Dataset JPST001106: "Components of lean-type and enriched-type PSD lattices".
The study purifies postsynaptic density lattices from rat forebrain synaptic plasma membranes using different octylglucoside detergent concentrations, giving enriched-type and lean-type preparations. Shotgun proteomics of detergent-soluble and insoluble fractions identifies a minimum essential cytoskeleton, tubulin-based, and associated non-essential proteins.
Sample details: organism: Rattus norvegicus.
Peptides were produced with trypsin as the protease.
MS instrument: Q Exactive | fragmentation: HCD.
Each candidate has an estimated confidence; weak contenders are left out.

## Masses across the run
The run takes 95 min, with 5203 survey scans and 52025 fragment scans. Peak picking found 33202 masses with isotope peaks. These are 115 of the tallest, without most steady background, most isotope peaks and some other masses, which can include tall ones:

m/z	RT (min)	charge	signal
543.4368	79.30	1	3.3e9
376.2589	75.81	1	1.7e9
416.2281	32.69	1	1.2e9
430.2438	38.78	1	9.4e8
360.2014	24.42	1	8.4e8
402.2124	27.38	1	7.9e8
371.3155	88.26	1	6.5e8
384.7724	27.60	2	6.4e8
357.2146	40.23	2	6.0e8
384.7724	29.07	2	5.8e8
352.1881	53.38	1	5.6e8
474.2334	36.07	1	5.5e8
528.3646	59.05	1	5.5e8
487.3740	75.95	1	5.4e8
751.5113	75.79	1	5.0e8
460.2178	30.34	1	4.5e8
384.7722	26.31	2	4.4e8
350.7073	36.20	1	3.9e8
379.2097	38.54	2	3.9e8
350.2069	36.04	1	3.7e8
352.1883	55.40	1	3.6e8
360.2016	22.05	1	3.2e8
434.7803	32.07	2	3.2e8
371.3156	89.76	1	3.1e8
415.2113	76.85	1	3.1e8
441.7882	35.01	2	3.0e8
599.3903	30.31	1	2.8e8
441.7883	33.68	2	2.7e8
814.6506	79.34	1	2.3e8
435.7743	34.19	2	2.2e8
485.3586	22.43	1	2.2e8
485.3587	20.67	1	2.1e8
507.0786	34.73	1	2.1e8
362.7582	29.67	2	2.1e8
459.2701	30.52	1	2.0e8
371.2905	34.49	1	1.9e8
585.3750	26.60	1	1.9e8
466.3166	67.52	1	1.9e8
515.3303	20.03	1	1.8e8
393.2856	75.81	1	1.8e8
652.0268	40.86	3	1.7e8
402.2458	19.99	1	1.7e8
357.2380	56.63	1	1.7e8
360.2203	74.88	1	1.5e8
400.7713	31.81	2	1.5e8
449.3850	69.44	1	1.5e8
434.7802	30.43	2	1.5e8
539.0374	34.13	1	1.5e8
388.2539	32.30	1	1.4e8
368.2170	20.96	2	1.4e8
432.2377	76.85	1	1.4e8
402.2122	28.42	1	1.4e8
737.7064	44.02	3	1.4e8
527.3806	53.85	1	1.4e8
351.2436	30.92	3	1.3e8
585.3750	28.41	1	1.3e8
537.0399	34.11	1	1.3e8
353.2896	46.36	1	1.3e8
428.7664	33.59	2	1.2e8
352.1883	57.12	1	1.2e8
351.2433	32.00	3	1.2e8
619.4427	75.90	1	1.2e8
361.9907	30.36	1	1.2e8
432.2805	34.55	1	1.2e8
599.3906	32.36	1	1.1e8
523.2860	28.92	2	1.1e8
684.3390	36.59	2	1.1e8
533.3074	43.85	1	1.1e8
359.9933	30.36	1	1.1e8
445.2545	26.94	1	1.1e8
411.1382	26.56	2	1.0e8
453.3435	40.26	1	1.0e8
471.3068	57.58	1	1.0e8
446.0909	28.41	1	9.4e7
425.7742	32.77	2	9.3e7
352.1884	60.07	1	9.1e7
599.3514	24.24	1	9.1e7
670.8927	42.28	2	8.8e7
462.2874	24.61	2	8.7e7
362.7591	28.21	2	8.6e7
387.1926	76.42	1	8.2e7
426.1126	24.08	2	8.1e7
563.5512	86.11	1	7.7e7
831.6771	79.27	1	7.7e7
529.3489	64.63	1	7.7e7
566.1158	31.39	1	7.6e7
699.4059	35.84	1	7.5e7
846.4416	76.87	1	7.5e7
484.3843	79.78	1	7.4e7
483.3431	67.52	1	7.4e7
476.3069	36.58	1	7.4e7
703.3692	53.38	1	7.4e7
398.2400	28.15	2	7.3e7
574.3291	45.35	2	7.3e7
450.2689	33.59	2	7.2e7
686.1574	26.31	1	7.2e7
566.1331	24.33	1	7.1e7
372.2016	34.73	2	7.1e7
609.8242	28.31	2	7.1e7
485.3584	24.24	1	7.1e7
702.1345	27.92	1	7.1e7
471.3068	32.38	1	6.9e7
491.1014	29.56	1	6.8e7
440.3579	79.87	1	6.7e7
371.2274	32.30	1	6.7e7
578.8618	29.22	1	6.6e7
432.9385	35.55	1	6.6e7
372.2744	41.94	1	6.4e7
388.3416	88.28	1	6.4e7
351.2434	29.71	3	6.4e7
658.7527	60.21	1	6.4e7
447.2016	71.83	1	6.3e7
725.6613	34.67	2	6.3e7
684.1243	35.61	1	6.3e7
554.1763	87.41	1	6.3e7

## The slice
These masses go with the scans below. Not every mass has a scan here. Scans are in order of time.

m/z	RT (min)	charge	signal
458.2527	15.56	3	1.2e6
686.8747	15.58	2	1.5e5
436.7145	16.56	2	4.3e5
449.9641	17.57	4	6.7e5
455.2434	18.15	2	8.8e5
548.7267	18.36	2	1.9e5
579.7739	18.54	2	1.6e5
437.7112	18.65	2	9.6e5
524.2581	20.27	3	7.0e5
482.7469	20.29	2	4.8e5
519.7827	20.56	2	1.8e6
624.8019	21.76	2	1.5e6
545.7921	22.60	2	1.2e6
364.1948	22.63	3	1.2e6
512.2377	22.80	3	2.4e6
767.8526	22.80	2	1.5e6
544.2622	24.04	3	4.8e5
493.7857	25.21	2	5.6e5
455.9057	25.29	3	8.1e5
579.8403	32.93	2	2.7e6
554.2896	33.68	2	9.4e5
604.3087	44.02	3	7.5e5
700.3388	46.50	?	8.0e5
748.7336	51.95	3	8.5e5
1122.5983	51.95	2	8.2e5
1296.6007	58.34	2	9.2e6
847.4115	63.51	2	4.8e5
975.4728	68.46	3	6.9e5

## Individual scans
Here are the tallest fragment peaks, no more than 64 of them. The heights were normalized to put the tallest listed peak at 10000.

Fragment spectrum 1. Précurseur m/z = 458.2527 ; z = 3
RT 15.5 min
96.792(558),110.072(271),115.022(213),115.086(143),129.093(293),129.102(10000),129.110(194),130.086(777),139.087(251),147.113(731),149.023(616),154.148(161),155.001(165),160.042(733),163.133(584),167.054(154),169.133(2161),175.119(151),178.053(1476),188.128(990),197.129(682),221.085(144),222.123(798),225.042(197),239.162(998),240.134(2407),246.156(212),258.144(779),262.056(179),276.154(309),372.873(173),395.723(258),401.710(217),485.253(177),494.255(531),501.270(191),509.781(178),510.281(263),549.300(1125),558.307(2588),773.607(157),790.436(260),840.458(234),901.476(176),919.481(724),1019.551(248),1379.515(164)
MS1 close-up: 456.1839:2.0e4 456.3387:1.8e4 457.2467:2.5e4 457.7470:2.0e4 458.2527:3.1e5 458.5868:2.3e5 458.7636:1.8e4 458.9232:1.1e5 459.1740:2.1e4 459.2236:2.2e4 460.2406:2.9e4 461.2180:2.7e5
Matched peaks:
y1	147.11
y2	276.15
y6	790.44
y6²⁺	395.72
y7	919.48
y8²⁺	509.78
y9²⁺	558.31
b2	258.14
b7	840.46
b9²⁺	549.30
y1-H2O	129.10
y1-NH3	130.09
y7-H2O	901.48
y8-NH3²⁺	501.27
b2-H2O	240.13
Possible sequences:
* EKPVETRKEEK (99%)

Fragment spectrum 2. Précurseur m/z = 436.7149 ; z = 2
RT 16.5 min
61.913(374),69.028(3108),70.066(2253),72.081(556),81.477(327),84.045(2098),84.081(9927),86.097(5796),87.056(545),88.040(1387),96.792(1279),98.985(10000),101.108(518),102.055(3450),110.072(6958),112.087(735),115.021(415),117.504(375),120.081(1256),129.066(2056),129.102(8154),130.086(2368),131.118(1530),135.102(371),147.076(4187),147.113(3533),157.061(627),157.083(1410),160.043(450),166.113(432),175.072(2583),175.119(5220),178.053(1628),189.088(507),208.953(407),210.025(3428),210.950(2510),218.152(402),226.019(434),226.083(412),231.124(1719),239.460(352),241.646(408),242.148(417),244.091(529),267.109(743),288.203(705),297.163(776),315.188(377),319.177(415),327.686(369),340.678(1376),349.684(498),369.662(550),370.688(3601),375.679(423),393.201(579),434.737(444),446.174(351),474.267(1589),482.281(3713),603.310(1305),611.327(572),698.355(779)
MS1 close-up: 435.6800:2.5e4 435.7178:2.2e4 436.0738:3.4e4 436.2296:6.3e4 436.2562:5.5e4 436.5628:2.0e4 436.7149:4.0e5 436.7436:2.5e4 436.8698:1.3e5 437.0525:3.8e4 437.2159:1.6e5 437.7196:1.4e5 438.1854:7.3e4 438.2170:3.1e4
Matched peaks:
y1	175.12
y2	288.20
y4	482.28
y4²⁺	241.65
y5	611.33
y6	698.36
y6²⁺	349.68
y7²⁺	393.20
b2	175.07
y5-H2O²⁺	297.16
y6-H2O²⁺	340.68
b2-H2O	157.06
b3-H2O	244.09
a2	147.08
imm E-H2O	84.05
imm L/I	86.10
imm E	102.06
imm H	110.07
imm R-NH3	112.09
Possible sequences:
* SSSEGHLR (99%)

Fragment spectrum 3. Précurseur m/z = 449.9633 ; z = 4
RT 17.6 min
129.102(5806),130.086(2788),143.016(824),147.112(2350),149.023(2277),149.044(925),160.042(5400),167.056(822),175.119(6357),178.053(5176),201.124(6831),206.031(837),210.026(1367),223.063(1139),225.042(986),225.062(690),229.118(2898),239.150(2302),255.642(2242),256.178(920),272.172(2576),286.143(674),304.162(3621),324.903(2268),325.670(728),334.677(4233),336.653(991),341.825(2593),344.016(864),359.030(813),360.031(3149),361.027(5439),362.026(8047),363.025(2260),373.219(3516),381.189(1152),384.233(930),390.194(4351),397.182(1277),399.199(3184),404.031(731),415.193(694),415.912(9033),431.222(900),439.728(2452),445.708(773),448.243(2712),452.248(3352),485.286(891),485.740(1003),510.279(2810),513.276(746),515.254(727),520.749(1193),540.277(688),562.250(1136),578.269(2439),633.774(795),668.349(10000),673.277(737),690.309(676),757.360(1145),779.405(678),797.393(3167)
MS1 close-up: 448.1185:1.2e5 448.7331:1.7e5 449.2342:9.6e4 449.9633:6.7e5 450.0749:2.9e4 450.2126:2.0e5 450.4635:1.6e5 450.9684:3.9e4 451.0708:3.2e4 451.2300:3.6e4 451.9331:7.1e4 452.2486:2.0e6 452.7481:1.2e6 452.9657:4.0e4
Matched peaks:
y1	175.12
y2	304.16
y4	562.25
y5	690.31
y8²⁺	520.75
y9²⁺	578.27
b2	256.18
b3	384.23
b4	513.28
b6	757.36
b8²⁺	485.74
y3-H2O	415.19
y5-NH3	673.28
y5-H2O²⁺	336.65
y10-H2O²⁺	633.77
b2-NH3	239.15
a4	485.29
parent-NH3⁴⁺	445.71
Possible sequences:
* VRQEEDGRHQEEER (99%)

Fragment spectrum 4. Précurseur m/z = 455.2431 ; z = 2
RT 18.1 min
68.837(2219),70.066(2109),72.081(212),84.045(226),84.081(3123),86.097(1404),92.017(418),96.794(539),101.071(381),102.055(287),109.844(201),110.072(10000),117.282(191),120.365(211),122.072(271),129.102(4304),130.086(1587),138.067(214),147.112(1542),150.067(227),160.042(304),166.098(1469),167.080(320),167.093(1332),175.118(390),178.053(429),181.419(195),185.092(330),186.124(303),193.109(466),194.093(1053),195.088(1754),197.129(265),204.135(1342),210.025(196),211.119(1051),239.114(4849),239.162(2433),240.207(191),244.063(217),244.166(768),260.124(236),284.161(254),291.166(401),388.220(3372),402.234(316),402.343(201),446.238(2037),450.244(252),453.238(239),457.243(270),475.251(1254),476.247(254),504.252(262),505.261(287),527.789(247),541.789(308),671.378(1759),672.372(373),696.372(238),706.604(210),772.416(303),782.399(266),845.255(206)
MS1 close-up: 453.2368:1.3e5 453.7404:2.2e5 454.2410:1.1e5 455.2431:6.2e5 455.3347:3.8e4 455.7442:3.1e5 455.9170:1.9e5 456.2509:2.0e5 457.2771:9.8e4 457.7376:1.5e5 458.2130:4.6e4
Matched peaks:
y1	147.11
y2	204.14
y3	291.17
y4	388.22
y5	475.25
y7	671.38
y8	772.42
b2	239.11
y1-H2O	129.10
y1-NH3	130.09
y2-H2O	186.12
y5-H2O	457.24
b5-H2O	504.25
a2	211.12
parent-H2O²⁺	446.24
int. SP-H2O	167.08
int. SP	185.09
int. PV	197.13
int. PVS	284.16
imm P	70.07
imm V	72.08
imm K-NH3	84.08
imm H	110.07
Possible sequences:
* HTPVSPSGK (99%)

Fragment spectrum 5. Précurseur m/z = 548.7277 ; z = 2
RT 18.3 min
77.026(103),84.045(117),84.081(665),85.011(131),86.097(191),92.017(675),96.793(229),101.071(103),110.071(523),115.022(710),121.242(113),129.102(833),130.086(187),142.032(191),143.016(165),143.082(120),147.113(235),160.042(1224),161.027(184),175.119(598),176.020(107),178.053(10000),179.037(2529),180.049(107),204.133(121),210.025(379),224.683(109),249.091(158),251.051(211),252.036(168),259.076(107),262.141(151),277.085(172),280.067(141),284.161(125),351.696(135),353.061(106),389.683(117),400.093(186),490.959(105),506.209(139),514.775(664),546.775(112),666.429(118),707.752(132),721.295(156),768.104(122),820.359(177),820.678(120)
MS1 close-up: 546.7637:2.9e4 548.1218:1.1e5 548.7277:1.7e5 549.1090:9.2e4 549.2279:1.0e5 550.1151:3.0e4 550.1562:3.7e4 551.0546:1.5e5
Matched peaks:
y1	147.11
y2	262.14
y4	506.21
y6	721.30
y7	820.36
b2	277.09
y1-H2O	129.10
y1-NH3	130.09
b2-H2O	259.08
a2	249.09
imm E-H2O	84.05
imm K-NH3	84.08
imm Q	101.07
Possible sequences:
* M[+15.9949]EVSQEDDK (90%)

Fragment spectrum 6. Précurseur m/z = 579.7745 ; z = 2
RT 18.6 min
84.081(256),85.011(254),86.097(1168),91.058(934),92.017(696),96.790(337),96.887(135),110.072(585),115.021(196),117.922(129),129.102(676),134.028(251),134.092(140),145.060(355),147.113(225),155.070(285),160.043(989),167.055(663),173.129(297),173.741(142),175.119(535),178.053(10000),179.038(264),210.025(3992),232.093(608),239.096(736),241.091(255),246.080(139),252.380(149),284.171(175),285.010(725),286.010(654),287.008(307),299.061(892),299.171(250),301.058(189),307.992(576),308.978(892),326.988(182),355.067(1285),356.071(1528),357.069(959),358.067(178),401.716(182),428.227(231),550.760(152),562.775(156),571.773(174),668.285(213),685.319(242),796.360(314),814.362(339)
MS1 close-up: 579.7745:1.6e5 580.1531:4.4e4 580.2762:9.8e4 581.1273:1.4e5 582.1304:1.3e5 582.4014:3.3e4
Matched peaks:
y1	147.11
y2	284.17
y4	428.23
y6	685.32
y7	814.36
b2	145.06
b3	232.09
y1-H2O	129.10
y7-H2O	796.36
imm K-NH3	84.08
imm L/I	86.10
imm H	110.07
Possible sequences:
* SGSIEQESGHK (90%)

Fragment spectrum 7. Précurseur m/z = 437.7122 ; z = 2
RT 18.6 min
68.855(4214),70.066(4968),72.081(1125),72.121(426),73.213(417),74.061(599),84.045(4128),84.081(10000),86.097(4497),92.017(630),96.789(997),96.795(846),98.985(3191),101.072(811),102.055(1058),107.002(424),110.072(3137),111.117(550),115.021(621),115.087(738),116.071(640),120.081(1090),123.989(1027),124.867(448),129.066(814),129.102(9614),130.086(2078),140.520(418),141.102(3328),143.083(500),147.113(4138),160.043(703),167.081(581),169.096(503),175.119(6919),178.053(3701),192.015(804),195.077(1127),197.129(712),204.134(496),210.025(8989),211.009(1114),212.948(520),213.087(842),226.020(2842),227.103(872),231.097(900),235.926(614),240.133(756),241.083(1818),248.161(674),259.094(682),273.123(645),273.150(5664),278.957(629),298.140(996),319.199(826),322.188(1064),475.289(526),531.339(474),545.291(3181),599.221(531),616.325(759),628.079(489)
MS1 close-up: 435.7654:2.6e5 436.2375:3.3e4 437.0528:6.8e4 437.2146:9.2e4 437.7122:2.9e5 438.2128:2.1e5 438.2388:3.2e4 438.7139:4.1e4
Matched peaks:
y1	147.11
y2	248.16
y3	319.20
y5	545.29
y5²⁺	273.15
y6	616.33
b2	259.09
y1-H2O	129.10
y1-NH3	130.09
b2-H2O	241.08
a1	102.06
a2	231.10
int. EAP	298.14
imm P	70.07
imm T	74.06
imm E-H2O	84.05
imm K-NH3	84.08
Possible sequences:
* EEAPEATK (95%)

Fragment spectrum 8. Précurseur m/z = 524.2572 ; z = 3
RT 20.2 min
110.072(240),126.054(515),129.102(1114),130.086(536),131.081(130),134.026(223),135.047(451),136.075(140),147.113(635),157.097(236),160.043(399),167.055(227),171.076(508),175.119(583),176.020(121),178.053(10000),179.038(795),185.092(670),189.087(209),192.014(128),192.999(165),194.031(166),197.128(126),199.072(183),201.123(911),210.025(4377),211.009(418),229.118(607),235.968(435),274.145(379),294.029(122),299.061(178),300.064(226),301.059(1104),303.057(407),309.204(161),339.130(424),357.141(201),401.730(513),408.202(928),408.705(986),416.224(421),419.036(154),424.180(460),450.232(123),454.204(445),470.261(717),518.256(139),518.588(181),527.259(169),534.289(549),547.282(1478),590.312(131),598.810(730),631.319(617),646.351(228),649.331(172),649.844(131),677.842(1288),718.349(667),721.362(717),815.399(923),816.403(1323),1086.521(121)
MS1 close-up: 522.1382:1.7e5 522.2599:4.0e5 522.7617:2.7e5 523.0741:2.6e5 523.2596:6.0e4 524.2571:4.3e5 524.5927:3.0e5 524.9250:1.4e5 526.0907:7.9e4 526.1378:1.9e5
Matched peaks:
y1	175.12
y4	450.23
y5	547.28
y5²⁺	274.15
y6	646.35
y7²⁺	401.73
y8²⁺	470.26
y9²⁺	534.29
y10²⁺	598.81
y11²⁺	649.33
y12²⁺	677.84
y13²⁺	721.36
b2-H2O	199.07
b4-H2O	357.14
b8-H2O²⁺	454.20
a2	189.09
parent-H2O³⁺	518.26
imm H	110.07
parent-H2O³⁺ iso1	518.59
Possible sequences:
* ESGTEQHRVPSTSR (99%)

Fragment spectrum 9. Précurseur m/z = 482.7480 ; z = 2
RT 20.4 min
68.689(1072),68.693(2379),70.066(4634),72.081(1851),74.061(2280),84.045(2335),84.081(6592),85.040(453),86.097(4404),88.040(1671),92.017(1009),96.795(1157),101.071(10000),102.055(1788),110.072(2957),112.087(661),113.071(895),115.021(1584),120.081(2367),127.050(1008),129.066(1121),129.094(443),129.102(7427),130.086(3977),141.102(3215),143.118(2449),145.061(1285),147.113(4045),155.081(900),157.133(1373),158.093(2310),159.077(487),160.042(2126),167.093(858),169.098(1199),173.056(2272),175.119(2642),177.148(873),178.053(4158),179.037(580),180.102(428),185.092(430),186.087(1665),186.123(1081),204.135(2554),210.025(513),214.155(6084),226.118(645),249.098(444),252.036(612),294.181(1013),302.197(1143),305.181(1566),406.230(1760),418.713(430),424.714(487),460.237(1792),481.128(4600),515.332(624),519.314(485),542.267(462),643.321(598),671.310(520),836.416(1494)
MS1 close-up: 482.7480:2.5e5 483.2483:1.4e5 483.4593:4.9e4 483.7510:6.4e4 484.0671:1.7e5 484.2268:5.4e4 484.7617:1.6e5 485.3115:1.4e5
Matched peaks:
y1	147.11
y2	294.18
y7²⁺	418.71
b1	129.07
b2	186.09
b5	542.27
b6	671.31
y1-H2O	129.10
y1-NH3	130.09
a1	101.07
a2	158.09
imm E-H2O	84.05
imm K-NH3	84.08
imm E	102.06
imm R-NH3	112.09
imm F	120.08
Possible sequences:
* [+57.0215]-AGAEREFK (65%)
* anything else (35%)

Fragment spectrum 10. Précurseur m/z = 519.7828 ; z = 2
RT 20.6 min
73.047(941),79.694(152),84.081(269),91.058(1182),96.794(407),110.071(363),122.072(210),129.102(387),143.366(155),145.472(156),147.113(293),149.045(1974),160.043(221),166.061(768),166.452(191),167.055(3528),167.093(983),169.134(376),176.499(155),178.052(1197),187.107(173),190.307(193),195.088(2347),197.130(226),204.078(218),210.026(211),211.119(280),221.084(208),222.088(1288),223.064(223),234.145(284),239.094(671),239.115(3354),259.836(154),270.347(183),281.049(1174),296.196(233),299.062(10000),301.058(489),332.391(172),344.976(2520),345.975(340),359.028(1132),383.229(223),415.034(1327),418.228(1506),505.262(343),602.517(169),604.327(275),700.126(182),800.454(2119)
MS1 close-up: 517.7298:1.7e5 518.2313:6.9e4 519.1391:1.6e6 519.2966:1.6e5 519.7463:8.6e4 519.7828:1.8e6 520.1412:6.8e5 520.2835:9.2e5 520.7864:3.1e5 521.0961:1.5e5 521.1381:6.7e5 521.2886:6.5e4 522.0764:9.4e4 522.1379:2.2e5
Matched peaks:
y1	147.11
y2	234.15
y4	418.23
y5	505.26
y6	604.33
y8	800.45
b2	239.12
y1-H2O	129.10
a2	211.12
imm K-NH3	84.08
imm H	110.07
Possible sequences:
* THPVVSPSSK (99%)

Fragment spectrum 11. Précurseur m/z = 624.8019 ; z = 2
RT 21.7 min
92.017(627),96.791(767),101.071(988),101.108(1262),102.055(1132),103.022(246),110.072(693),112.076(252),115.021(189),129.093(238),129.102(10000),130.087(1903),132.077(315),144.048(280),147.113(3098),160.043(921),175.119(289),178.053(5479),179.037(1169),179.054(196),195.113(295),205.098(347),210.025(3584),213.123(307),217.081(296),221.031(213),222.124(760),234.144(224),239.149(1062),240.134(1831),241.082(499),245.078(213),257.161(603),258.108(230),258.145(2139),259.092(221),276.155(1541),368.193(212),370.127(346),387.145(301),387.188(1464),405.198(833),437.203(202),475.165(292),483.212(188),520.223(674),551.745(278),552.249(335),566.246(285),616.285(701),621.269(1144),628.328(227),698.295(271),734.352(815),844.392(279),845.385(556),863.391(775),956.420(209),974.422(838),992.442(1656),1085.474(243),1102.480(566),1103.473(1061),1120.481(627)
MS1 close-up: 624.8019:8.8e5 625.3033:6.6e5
Matched peaks:
y1	147.11
y2	276.16
y3	405.20
y4	520.22
y5	621.27
y6	734.35
y7	863.39
y8	992.44
y9	1120.48
b2	257.16
b5	628.33
b7	844.39
b9	1102.48
b9²⁺	551.75
y1-H2O	129.10
y1-NH3	130.09
y2-H2O	258.15
y3-H2O	387.19
y7-H2O	845.39
y8-H2O	974.42
y9-NH3	1103.47
y9-NH3²⁺	552.25
b2-H2O	239.15
b2-NH3	240.13
b3-H2O	368.19
b8-NH3	956.42
b9-NH3	1085.47
a1	101.11
parent-NH3²⁺	616.29
int. TD	217.08
int. EE-H2O	241.08
int. DE	245.08
int. QE	258.11
int. EE	259.09
int. TDEE	475.17
imm Q	101.07
imm E	102.06
Possible sequences:
* KQEELTDEEK (99%)

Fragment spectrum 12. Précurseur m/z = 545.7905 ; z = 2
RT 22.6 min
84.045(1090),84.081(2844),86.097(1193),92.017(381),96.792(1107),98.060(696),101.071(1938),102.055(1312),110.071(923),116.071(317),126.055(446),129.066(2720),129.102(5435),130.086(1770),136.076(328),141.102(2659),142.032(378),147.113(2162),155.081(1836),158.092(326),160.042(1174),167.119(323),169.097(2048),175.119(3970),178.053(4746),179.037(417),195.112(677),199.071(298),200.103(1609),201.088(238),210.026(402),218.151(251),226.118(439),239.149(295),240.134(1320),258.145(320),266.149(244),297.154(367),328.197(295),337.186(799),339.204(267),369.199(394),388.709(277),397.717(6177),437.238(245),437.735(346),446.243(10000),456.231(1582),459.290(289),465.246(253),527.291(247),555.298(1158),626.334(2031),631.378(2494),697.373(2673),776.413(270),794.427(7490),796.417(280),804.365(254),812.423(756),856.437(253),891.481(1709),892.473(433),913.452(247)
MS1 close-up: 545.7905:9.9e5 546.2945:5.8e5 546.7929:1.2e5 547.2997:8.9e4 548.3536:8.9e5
Matched peaks:
y1	175.12
y3	369.20
y4	456.23
y5	555.30
y6	626.33
y7	697.37
y8	794.43
y8²⁺	397.72
y9	891.48
y9²⁺	446.24
b2	129.07
b3	200.10
b4	297.15
b6	465.25
y1-NH3	158.09
y8-H2O	776.41
y8-H2O²⁺	388.71
y9-H2O²⁺	437.24
a2	101.07
int. AP-CO	141.10
int. PP-CO	167.12
int. AP	169.10
int. PP	195.11
int. AAP	240.13
int. AVS	258.15
int. APP	266.15
int. AAPP	337.19
int. PAAV	339.20
imm H	110.07
Possible sequences:
* GAAPPAAVSGHR (99%)

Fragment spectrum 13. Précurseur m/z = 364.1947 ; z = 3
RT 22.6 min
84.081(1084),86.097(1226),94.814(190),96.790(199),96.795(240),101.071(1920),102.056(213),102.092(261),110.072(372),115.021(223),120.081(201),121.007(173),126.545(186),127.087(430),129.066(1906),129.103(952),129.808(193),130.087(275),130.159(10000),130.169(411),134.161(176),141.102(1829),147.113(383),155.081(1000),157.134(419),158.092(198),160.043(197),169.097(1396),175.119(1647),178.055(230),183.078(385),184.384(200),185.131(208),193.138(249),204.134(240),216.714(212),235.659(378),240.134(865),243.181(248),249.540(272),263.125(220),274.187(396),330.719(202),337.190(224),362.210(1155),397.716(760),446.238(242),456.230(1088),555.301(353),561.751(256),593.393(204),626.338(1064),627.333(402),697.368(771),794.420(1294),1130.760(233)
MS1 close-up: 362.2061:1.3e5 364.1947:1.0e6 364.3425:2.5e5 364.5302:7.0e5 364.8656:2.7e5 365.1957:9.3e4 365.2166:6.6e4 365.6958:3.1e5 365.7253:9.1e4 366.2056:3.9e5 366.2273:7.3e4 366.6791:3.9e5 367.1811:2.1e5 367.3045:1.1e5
The same neutral mass as scan 12, in a different charge state and at about the same time. The peaks in common include that scan's y1, y4, y5, y6, y7, y8, y8²⁺ and y9²⁺.
Matched peaks:
y1	175.12
y4	456.23
y5	555.30
y6	626.34
y7	697.37
y8	794.42
y8²⁺	397.72
y9²⁺	446.24
b2	129.07
y1-NH3	158.09
a2	101.07
int. AAP	240.13
imm H	110.07
Possible sequences:
* GAAPPAAVSGHR (90%)

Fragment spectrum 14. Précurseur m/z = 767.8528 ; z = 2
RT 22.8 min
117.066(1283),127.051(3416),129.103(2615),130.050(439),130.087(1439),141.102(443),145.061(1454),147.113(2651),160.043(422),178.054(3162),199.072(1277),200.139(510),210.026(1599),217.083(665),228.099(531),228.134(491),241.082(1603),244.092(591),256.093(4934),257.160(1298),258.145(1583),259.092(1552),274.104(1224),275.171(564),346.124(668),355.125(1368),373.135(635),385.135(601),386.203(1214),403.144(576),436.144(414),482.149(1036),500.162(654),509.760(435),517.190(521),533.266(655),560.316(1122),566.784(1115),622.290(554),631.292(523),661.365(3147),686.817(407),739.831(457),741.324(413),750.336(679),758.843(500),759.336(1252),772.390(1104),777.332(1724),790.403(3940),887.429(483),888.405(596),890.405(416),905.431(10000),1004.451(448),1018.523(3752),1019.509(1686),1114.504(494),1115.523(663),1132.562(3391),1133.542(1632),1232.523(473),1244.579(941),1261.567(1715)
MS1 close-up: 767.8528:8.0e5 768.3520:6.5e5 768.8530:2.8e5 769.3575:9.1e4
Matched peaks:
y1	147.11
y2	275.17
y4	560.32
y5	661.37
y6	790.40
y7	905.43
y8	1018.52
y8²⁺	509.76
y9	1132.56
y9²⁺	566.78
b2	145.06
b3	274.10
b4	403.14
b5	517.19
y1-H2O	129.10
y1-NH3	130.09
y2-H2O	257.16
y2-NH3	258.15
y3-H2O	386.20
y6-H2O	772.39
y7-H2O	887.43
y7-NH3	888.41
y9-NH3	1115.52
y10-NH3	1244.58
y10-H2O²⁺	622.29
y11-H2O²⁺	686.82
b2-H2O	127.05
b3-H2O	256.09
b4-H2O	385.14
b5-NH3	500.16
a2	117.07
parent-H2O²⁺	758.84
parent-NH3²⁺	759.34
int. SE-H2O	199.07
int. NL-CO	200.14
int. SE	217.08
int. NL	228.13
int. EE-H2O	241.08
int. EN	244.09
int. EE	259.09
int. SEE	346.12
int. EEN-H2O	355.13
int. EEN	373.14
Possible sequences:
* GSEENLDETREQK (99%)

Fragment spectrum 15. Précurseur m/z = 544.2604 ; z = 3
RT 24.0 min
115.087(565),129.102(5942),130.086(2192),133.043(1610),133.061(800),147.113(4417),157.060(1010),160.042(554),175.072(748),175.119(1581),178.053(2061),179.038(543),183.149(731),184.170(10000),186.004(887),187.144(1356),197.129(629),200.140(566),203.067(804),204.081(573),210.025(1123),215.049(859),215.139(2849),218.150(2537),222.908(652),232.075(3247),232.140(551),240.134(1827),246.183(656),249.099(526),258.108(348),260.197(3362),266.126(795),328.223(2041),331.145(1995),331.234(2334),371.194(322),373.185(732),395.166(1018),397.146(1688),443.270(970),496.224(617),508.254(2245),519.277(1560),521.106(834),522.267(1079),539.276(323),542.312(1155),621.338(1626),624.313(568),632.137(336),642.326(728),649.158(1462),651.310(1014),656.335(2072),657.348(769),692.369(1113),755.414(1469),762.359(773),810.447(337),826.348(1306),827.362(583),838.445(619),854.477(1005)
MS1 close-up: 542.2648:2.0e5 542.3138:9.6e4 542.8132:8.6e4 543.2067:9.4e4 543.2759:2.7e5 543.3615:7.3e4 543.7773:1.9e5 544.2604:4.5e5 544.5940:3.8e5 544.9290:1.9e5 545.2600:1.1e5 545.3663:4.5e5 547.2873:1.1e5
Matched peaks:
y1	147.11
y4	522.27
y5	651.31
b2	266.13
b3	395.17
b4	508.25
b5	621.34
b6	692.37
y1-H2O	129.10
y1-NH3	130.09
y6-NH3	762.36
b2-NH3	249.10
imm C(cam)	133.04
Possible sequences:
* HQELLAC[+57.0215]QESC[+57.0215]KK (99%)
Probable second peptide in the scan: AC[+57.0215]VVHGSDLK, charge 2, m/z 543.27; its peaks: b2 232.08, y2 260.20, b3 331.15, y5 519.28, y6 656.34, b8 826.35, y8 854.48

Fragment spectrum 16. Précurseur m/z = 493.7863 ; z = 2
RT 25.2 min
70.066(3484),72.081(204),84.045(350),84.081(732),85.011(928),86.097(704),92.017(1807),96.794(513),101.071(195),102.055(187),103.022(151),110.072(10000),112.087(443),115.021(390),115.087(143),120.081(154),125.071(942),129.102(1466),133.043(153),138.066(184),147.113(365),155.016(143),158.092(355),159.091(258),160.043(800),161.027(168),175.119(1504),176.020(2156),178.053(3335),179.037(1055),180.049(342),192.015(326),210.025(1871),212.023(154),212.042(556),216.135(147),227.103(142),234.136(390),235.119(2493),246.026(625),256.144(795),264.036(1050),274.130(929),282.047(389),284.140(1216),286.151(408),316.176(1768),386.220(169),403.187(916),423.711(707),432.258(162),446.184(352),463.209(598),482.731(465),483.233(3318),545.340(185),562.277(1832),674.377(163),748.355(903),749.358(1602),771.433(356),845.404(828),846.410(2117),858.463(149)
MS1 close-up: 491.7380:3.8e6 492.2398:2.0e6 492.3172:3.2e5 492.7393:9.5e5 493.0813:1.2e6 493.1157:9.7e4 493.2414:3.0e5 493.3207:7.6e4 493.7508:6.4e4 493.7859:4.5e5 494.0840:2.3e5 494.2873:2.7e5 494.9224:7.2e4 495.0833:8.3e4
Matched peaks:
y1	175.12
y4	432.26
y5	545.34
y6	674.38
y7	771.43
y7²⁺	386.22
y8	858.46
b2	216.14
y1-NH3	158.09
imm P	70.07
imm E-H2O	84.05
imm K-NH3	84.08
imm L/I	86.10
imm E	102.06
imm R-NH3	112.09
Possible sequences:
* KSPEIISGR (90%)

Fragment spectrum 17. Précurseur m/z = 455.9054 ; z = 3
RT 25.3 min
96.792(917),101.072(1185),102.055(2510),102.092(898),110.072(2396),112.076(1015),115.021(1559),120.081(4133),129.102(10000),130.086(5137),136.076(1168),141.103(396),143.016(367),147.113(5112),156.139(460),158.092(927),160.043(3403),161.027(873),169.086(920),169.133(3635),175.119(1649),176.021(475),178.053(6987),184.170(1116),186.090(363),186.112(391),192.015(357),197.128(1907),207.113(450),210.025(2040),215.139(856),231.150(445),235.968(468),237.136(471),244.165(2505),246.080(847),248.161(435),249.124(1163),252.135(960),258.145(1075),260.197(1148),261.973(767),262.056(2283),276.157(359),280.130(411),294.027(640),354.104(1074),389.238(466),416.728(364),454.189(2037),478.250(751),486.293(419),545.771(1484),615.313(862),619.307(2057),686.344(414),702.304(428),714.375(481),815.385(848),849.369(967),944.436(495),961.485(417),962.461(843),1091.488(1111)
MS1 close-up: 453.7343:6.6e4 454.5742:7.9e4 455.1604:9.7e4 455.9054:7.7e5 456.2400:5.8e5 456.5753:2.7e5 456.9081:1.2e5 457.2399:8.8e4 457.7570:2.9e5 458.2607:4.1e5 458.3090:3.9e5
Matched peaks:
y1	147.11
y2	276.16
y3	389.24
y7²⁺	416.73
y8	961.49
y10²⁺	619.31
b9²⁺	545.77
y1-H2O	129.10
y1-NH3	130.09
y2-H2O	258.15
imm E	102.06
imm F	120.08
Possible sequences:
* KFEESRAELEK (99%)

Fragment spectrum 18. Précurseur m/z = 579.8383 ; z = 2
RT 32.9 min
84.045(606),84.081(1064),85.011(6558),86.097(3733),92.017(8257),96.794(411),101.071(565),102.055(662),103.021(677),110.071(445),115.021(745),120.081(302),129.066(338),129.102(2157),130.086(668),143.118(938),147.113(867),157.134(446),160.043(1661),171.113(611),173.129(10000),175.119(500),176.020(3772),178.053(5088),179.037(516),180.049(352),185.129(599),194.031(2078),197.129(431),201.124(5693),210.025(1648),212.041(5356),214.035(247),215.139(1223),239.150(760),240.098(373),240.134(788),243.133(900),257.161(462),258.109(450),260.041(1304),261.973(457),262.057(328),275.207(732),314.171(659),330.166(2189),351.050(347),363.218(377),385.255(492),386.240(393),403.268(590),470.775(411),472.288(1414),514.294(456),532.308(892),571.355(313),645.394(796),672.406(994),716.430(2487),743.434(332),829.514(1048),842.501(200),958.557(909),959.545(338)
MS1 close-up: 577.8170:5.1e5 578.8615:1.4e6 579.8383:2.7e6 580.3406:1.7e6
Matched peaks:
y1	147.11
y2	275.21
y3	403.27
y4	532.31
y5	645.39
y6	716.43
y7	829.51
y8	958.56
b2	201.12
b3	330.17
y1-H2O	129.10
y1-NH3	130.09
y3-H2O	385.26
y3-NH3	386.24
y8-H2O²⁺	470.78
a2	173.13
int. EIA	314.17
imm E-H2O	84.05
imm K-NH3	84.08
imm L/I	86.10
imm Q	101.07
imm E	102.06
Possible sequences:
* SLEIAIEQKK (99%)

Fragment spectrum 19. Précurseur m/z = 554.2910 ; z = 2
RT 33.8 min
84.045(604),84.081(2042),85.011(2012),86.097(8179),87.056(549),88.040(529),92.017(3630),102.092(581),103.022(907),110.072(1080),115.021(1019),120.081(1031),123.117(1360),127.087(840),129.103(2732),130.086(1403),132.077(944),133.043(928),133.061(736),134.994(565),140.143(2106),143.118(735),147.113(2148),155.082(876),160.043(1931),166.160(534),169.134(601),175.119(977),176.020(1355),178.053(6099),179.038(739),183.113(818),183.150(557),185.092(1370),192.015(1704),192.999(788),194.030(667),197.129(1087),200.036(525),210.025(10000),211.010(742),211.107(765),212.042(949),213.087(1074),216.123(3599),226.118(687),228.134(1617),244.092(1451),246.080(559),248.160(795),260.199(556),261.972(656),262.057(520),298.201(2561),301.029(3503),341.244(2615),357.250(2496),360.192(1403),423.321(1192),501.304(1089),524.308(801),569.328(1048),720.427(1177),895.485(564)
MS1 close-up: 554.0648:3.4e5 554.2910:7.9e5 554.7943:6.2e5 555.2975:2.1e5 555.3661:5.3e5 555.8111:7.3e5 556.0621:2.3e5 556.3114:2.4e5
Matched peaks:
y1	147.11
y2	260.20
y3	357.25
y5	569.33
y9	895.49
b2	213.09
y1-H2O	129.10
y1-NH3	130.09
a1	88.04
a2	185.09
imm K-NH3	84.08
imm L/I	86.10
Possible sequences:
* DPGPTAPDPLK (90%)

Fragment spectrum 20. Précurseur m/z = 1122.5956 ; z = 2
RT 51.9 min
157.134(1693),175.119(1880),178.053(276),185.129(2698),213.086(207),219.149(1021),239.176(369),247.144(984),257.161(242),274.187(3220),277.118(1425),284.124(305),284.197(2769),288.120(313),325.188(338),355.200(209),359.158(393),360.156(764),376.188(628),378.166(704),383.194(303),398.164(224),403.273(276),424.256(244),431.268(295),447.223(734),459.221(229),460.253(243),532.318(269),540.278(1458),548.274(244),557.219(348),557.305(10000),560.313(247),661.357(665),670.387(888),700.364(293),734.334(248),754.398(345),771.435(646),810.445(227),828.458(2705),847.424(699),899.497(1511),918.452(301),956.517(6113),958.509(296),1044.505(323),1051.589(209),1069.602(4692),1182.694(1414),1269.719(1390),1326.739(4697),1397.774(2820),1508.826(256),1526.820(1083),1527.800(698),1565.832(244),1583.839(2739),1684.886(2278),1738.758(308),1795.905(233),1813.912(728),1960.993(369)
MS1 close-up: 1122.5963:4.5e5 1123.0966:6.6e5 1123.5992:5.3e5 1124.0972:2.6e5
Matched peaks:
y1	175.12
y2	274.19
y4	460.25
y5	557.31
y6	670.39
y7	771.44
y8	828.46
y9	899.50
y10	956.52
y11	1069.60
y12	1182.69
y13	1269.72
y14	1326.74
y15	1397.77
y16	1526.82
y17	1583.84
y18	1684.89
y20	1960.99
b2	185.13
b3	284.20
b4	431.27
b5	560.31
b6	661.36
b8	847.42
b9	918.45
y2-NH3	257.16
y5-NH3	540.28
y8-H2O	810.45
y11-H2O	1051.59
y17-H2O	1565.83
y19-H2O	1795.91
b7-H2O	700.36
b11-H2O	1044.51
a2	157.13
a4	403.27
int. VF-CO	219.15
int. VF	247.14
int. FE	277.12
int. PGE	284.12
int. ETG	288.12
int. TGEA	359.16
int. FET-H2O	360.16
int. VFE	376.19
int. FET	378.17
int. PGEV	383.19
Possible sequences:
* AIVFETGEAGSILGAGTLPGEVR (99%)

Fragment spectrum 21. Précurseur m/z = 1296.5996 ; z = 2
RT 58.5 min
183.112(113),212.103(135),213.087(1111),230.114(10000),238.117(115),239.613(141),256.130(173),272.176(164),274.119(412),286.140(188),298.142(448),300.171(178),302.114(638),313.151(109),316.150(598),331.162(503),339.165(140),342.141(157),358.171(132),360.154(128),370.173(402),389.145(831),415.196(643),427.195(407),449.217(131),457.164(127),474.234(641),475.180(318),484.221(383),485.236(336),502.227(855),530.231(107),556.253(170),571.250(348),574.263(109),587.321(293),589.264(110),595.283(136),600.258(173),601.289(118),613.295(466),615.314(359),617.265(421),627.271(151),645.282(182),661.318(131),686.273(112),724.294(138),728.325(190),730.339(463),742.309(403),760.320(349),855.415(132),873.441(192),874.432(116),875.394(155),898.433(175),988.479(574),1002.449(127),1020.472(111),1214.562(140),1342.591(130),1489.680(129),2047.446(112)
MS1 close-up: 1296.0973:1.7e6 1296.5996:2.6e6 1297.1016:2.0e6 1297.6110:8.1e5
Matched peaks: nothing assigned
Possible sequences: unidentified

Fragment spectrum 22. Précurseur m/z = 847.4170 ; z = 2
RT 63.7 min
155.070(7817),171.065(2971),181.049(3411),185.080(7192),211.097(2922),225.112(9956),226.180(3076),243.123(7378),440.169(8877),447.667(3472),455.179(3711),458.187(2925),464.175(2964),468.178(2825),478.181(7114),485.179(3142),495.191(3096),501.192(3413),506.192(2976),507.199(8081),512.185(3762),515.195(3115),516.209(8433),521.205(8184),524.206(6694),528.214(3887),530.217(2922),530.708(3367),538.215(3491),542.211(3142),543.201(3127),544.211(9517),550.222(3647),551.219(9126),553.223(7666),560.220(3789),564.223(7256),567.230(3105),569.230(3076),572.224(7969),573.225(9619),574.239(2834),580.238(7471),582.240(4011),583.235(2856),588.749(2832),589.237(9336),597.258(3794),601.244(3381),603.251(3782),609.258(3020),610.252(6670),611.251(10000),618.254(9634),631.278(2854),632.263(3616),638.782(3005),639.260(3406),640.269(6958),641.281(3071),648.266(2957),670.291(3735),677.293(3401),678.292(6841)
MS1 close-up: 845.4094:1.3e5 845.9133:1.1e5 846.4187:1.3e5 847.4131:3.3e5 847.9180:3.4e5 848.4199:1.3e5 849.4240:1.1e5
Matched peaks: nothing assigned
Possible sequences: no peptide assigned

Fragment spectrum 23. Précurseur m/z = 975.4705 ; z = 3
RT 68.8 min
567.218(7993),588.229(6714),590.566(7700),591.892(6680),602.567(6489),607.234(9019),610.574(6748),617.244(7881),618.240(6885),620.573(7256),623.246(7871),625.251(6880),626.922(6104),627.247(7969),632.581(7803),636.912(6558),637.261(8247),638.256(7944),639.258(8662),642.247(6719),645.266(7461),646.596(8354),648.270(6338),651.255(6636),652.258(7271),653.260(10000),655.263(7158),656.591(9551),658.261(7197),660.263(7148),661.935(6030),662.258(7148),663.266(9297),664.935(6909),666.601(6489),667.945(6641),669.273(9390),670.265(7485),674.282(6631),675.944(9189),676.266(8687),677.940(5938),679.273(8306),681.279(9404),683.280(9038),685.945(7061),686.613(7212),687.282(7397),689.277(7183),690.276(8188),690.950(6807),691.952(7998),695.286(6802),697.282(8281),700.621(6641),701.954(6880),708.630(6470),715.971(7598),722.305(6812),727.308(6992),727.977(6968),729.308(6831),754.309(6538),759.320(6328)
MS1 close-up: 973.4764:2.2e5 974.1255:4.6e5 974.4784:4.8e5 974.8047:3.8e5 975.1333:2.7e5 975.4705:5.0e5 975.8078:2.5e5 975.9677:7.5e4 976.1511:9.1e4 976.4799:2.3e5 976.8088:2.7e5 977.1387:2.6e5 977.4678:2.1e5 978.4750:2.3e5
Matched peaks: nothing assigned
Possible sequences: unidentified

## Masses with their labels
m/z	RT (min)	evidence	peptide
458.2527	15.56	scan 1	EKPVETRKEEK
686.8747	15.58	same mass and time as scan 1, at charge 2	EKPVETRKEEK
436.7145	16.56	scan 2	SSSEGHLR
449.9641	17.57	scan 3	VRQEEDGRHQEEER
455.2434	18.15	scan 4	HTPVSPSGK
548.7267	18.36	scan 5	M[+15.9949]EVSQEDDK
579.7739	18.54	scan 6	SGSIEQESGHK
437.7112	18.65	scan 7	EEAPEATK
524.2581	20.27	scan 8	ESGTEQHRVPSTSR
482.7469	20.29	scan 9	[+57.0215]-AGAEREFK (uncertain)
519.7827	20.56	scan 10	THPVVSPSSK
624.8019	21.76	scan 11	KQEELTDEEK
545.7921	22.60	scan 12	GAAPPAAVSGHR
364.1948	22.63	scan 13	GAAPPAAVSGHR
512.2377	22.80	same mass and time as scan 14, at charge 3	GSEENLDETREQK
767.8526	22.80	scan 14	GSEENLDETREQK
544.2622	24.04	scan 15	HQELLAC[+57.0215]QESC[+57.0215]KK
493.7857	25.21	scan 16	KSPEIISGR
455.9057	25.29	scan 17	KFEESRAELEK
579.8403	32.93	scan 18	SLEIAIEQKK
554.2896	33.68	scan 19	DPGPTAPDPLK
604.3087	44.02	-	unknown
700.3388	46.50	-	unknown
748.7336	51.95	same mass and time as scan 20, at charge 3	AIVFETGEAGSILGAGTLPGEVR
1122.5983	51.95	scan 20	AIVFETGEAGSILGAGTLPGEVR
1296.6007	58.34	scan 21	unknown
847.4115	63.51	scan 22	unknown
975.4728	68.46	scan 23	unknown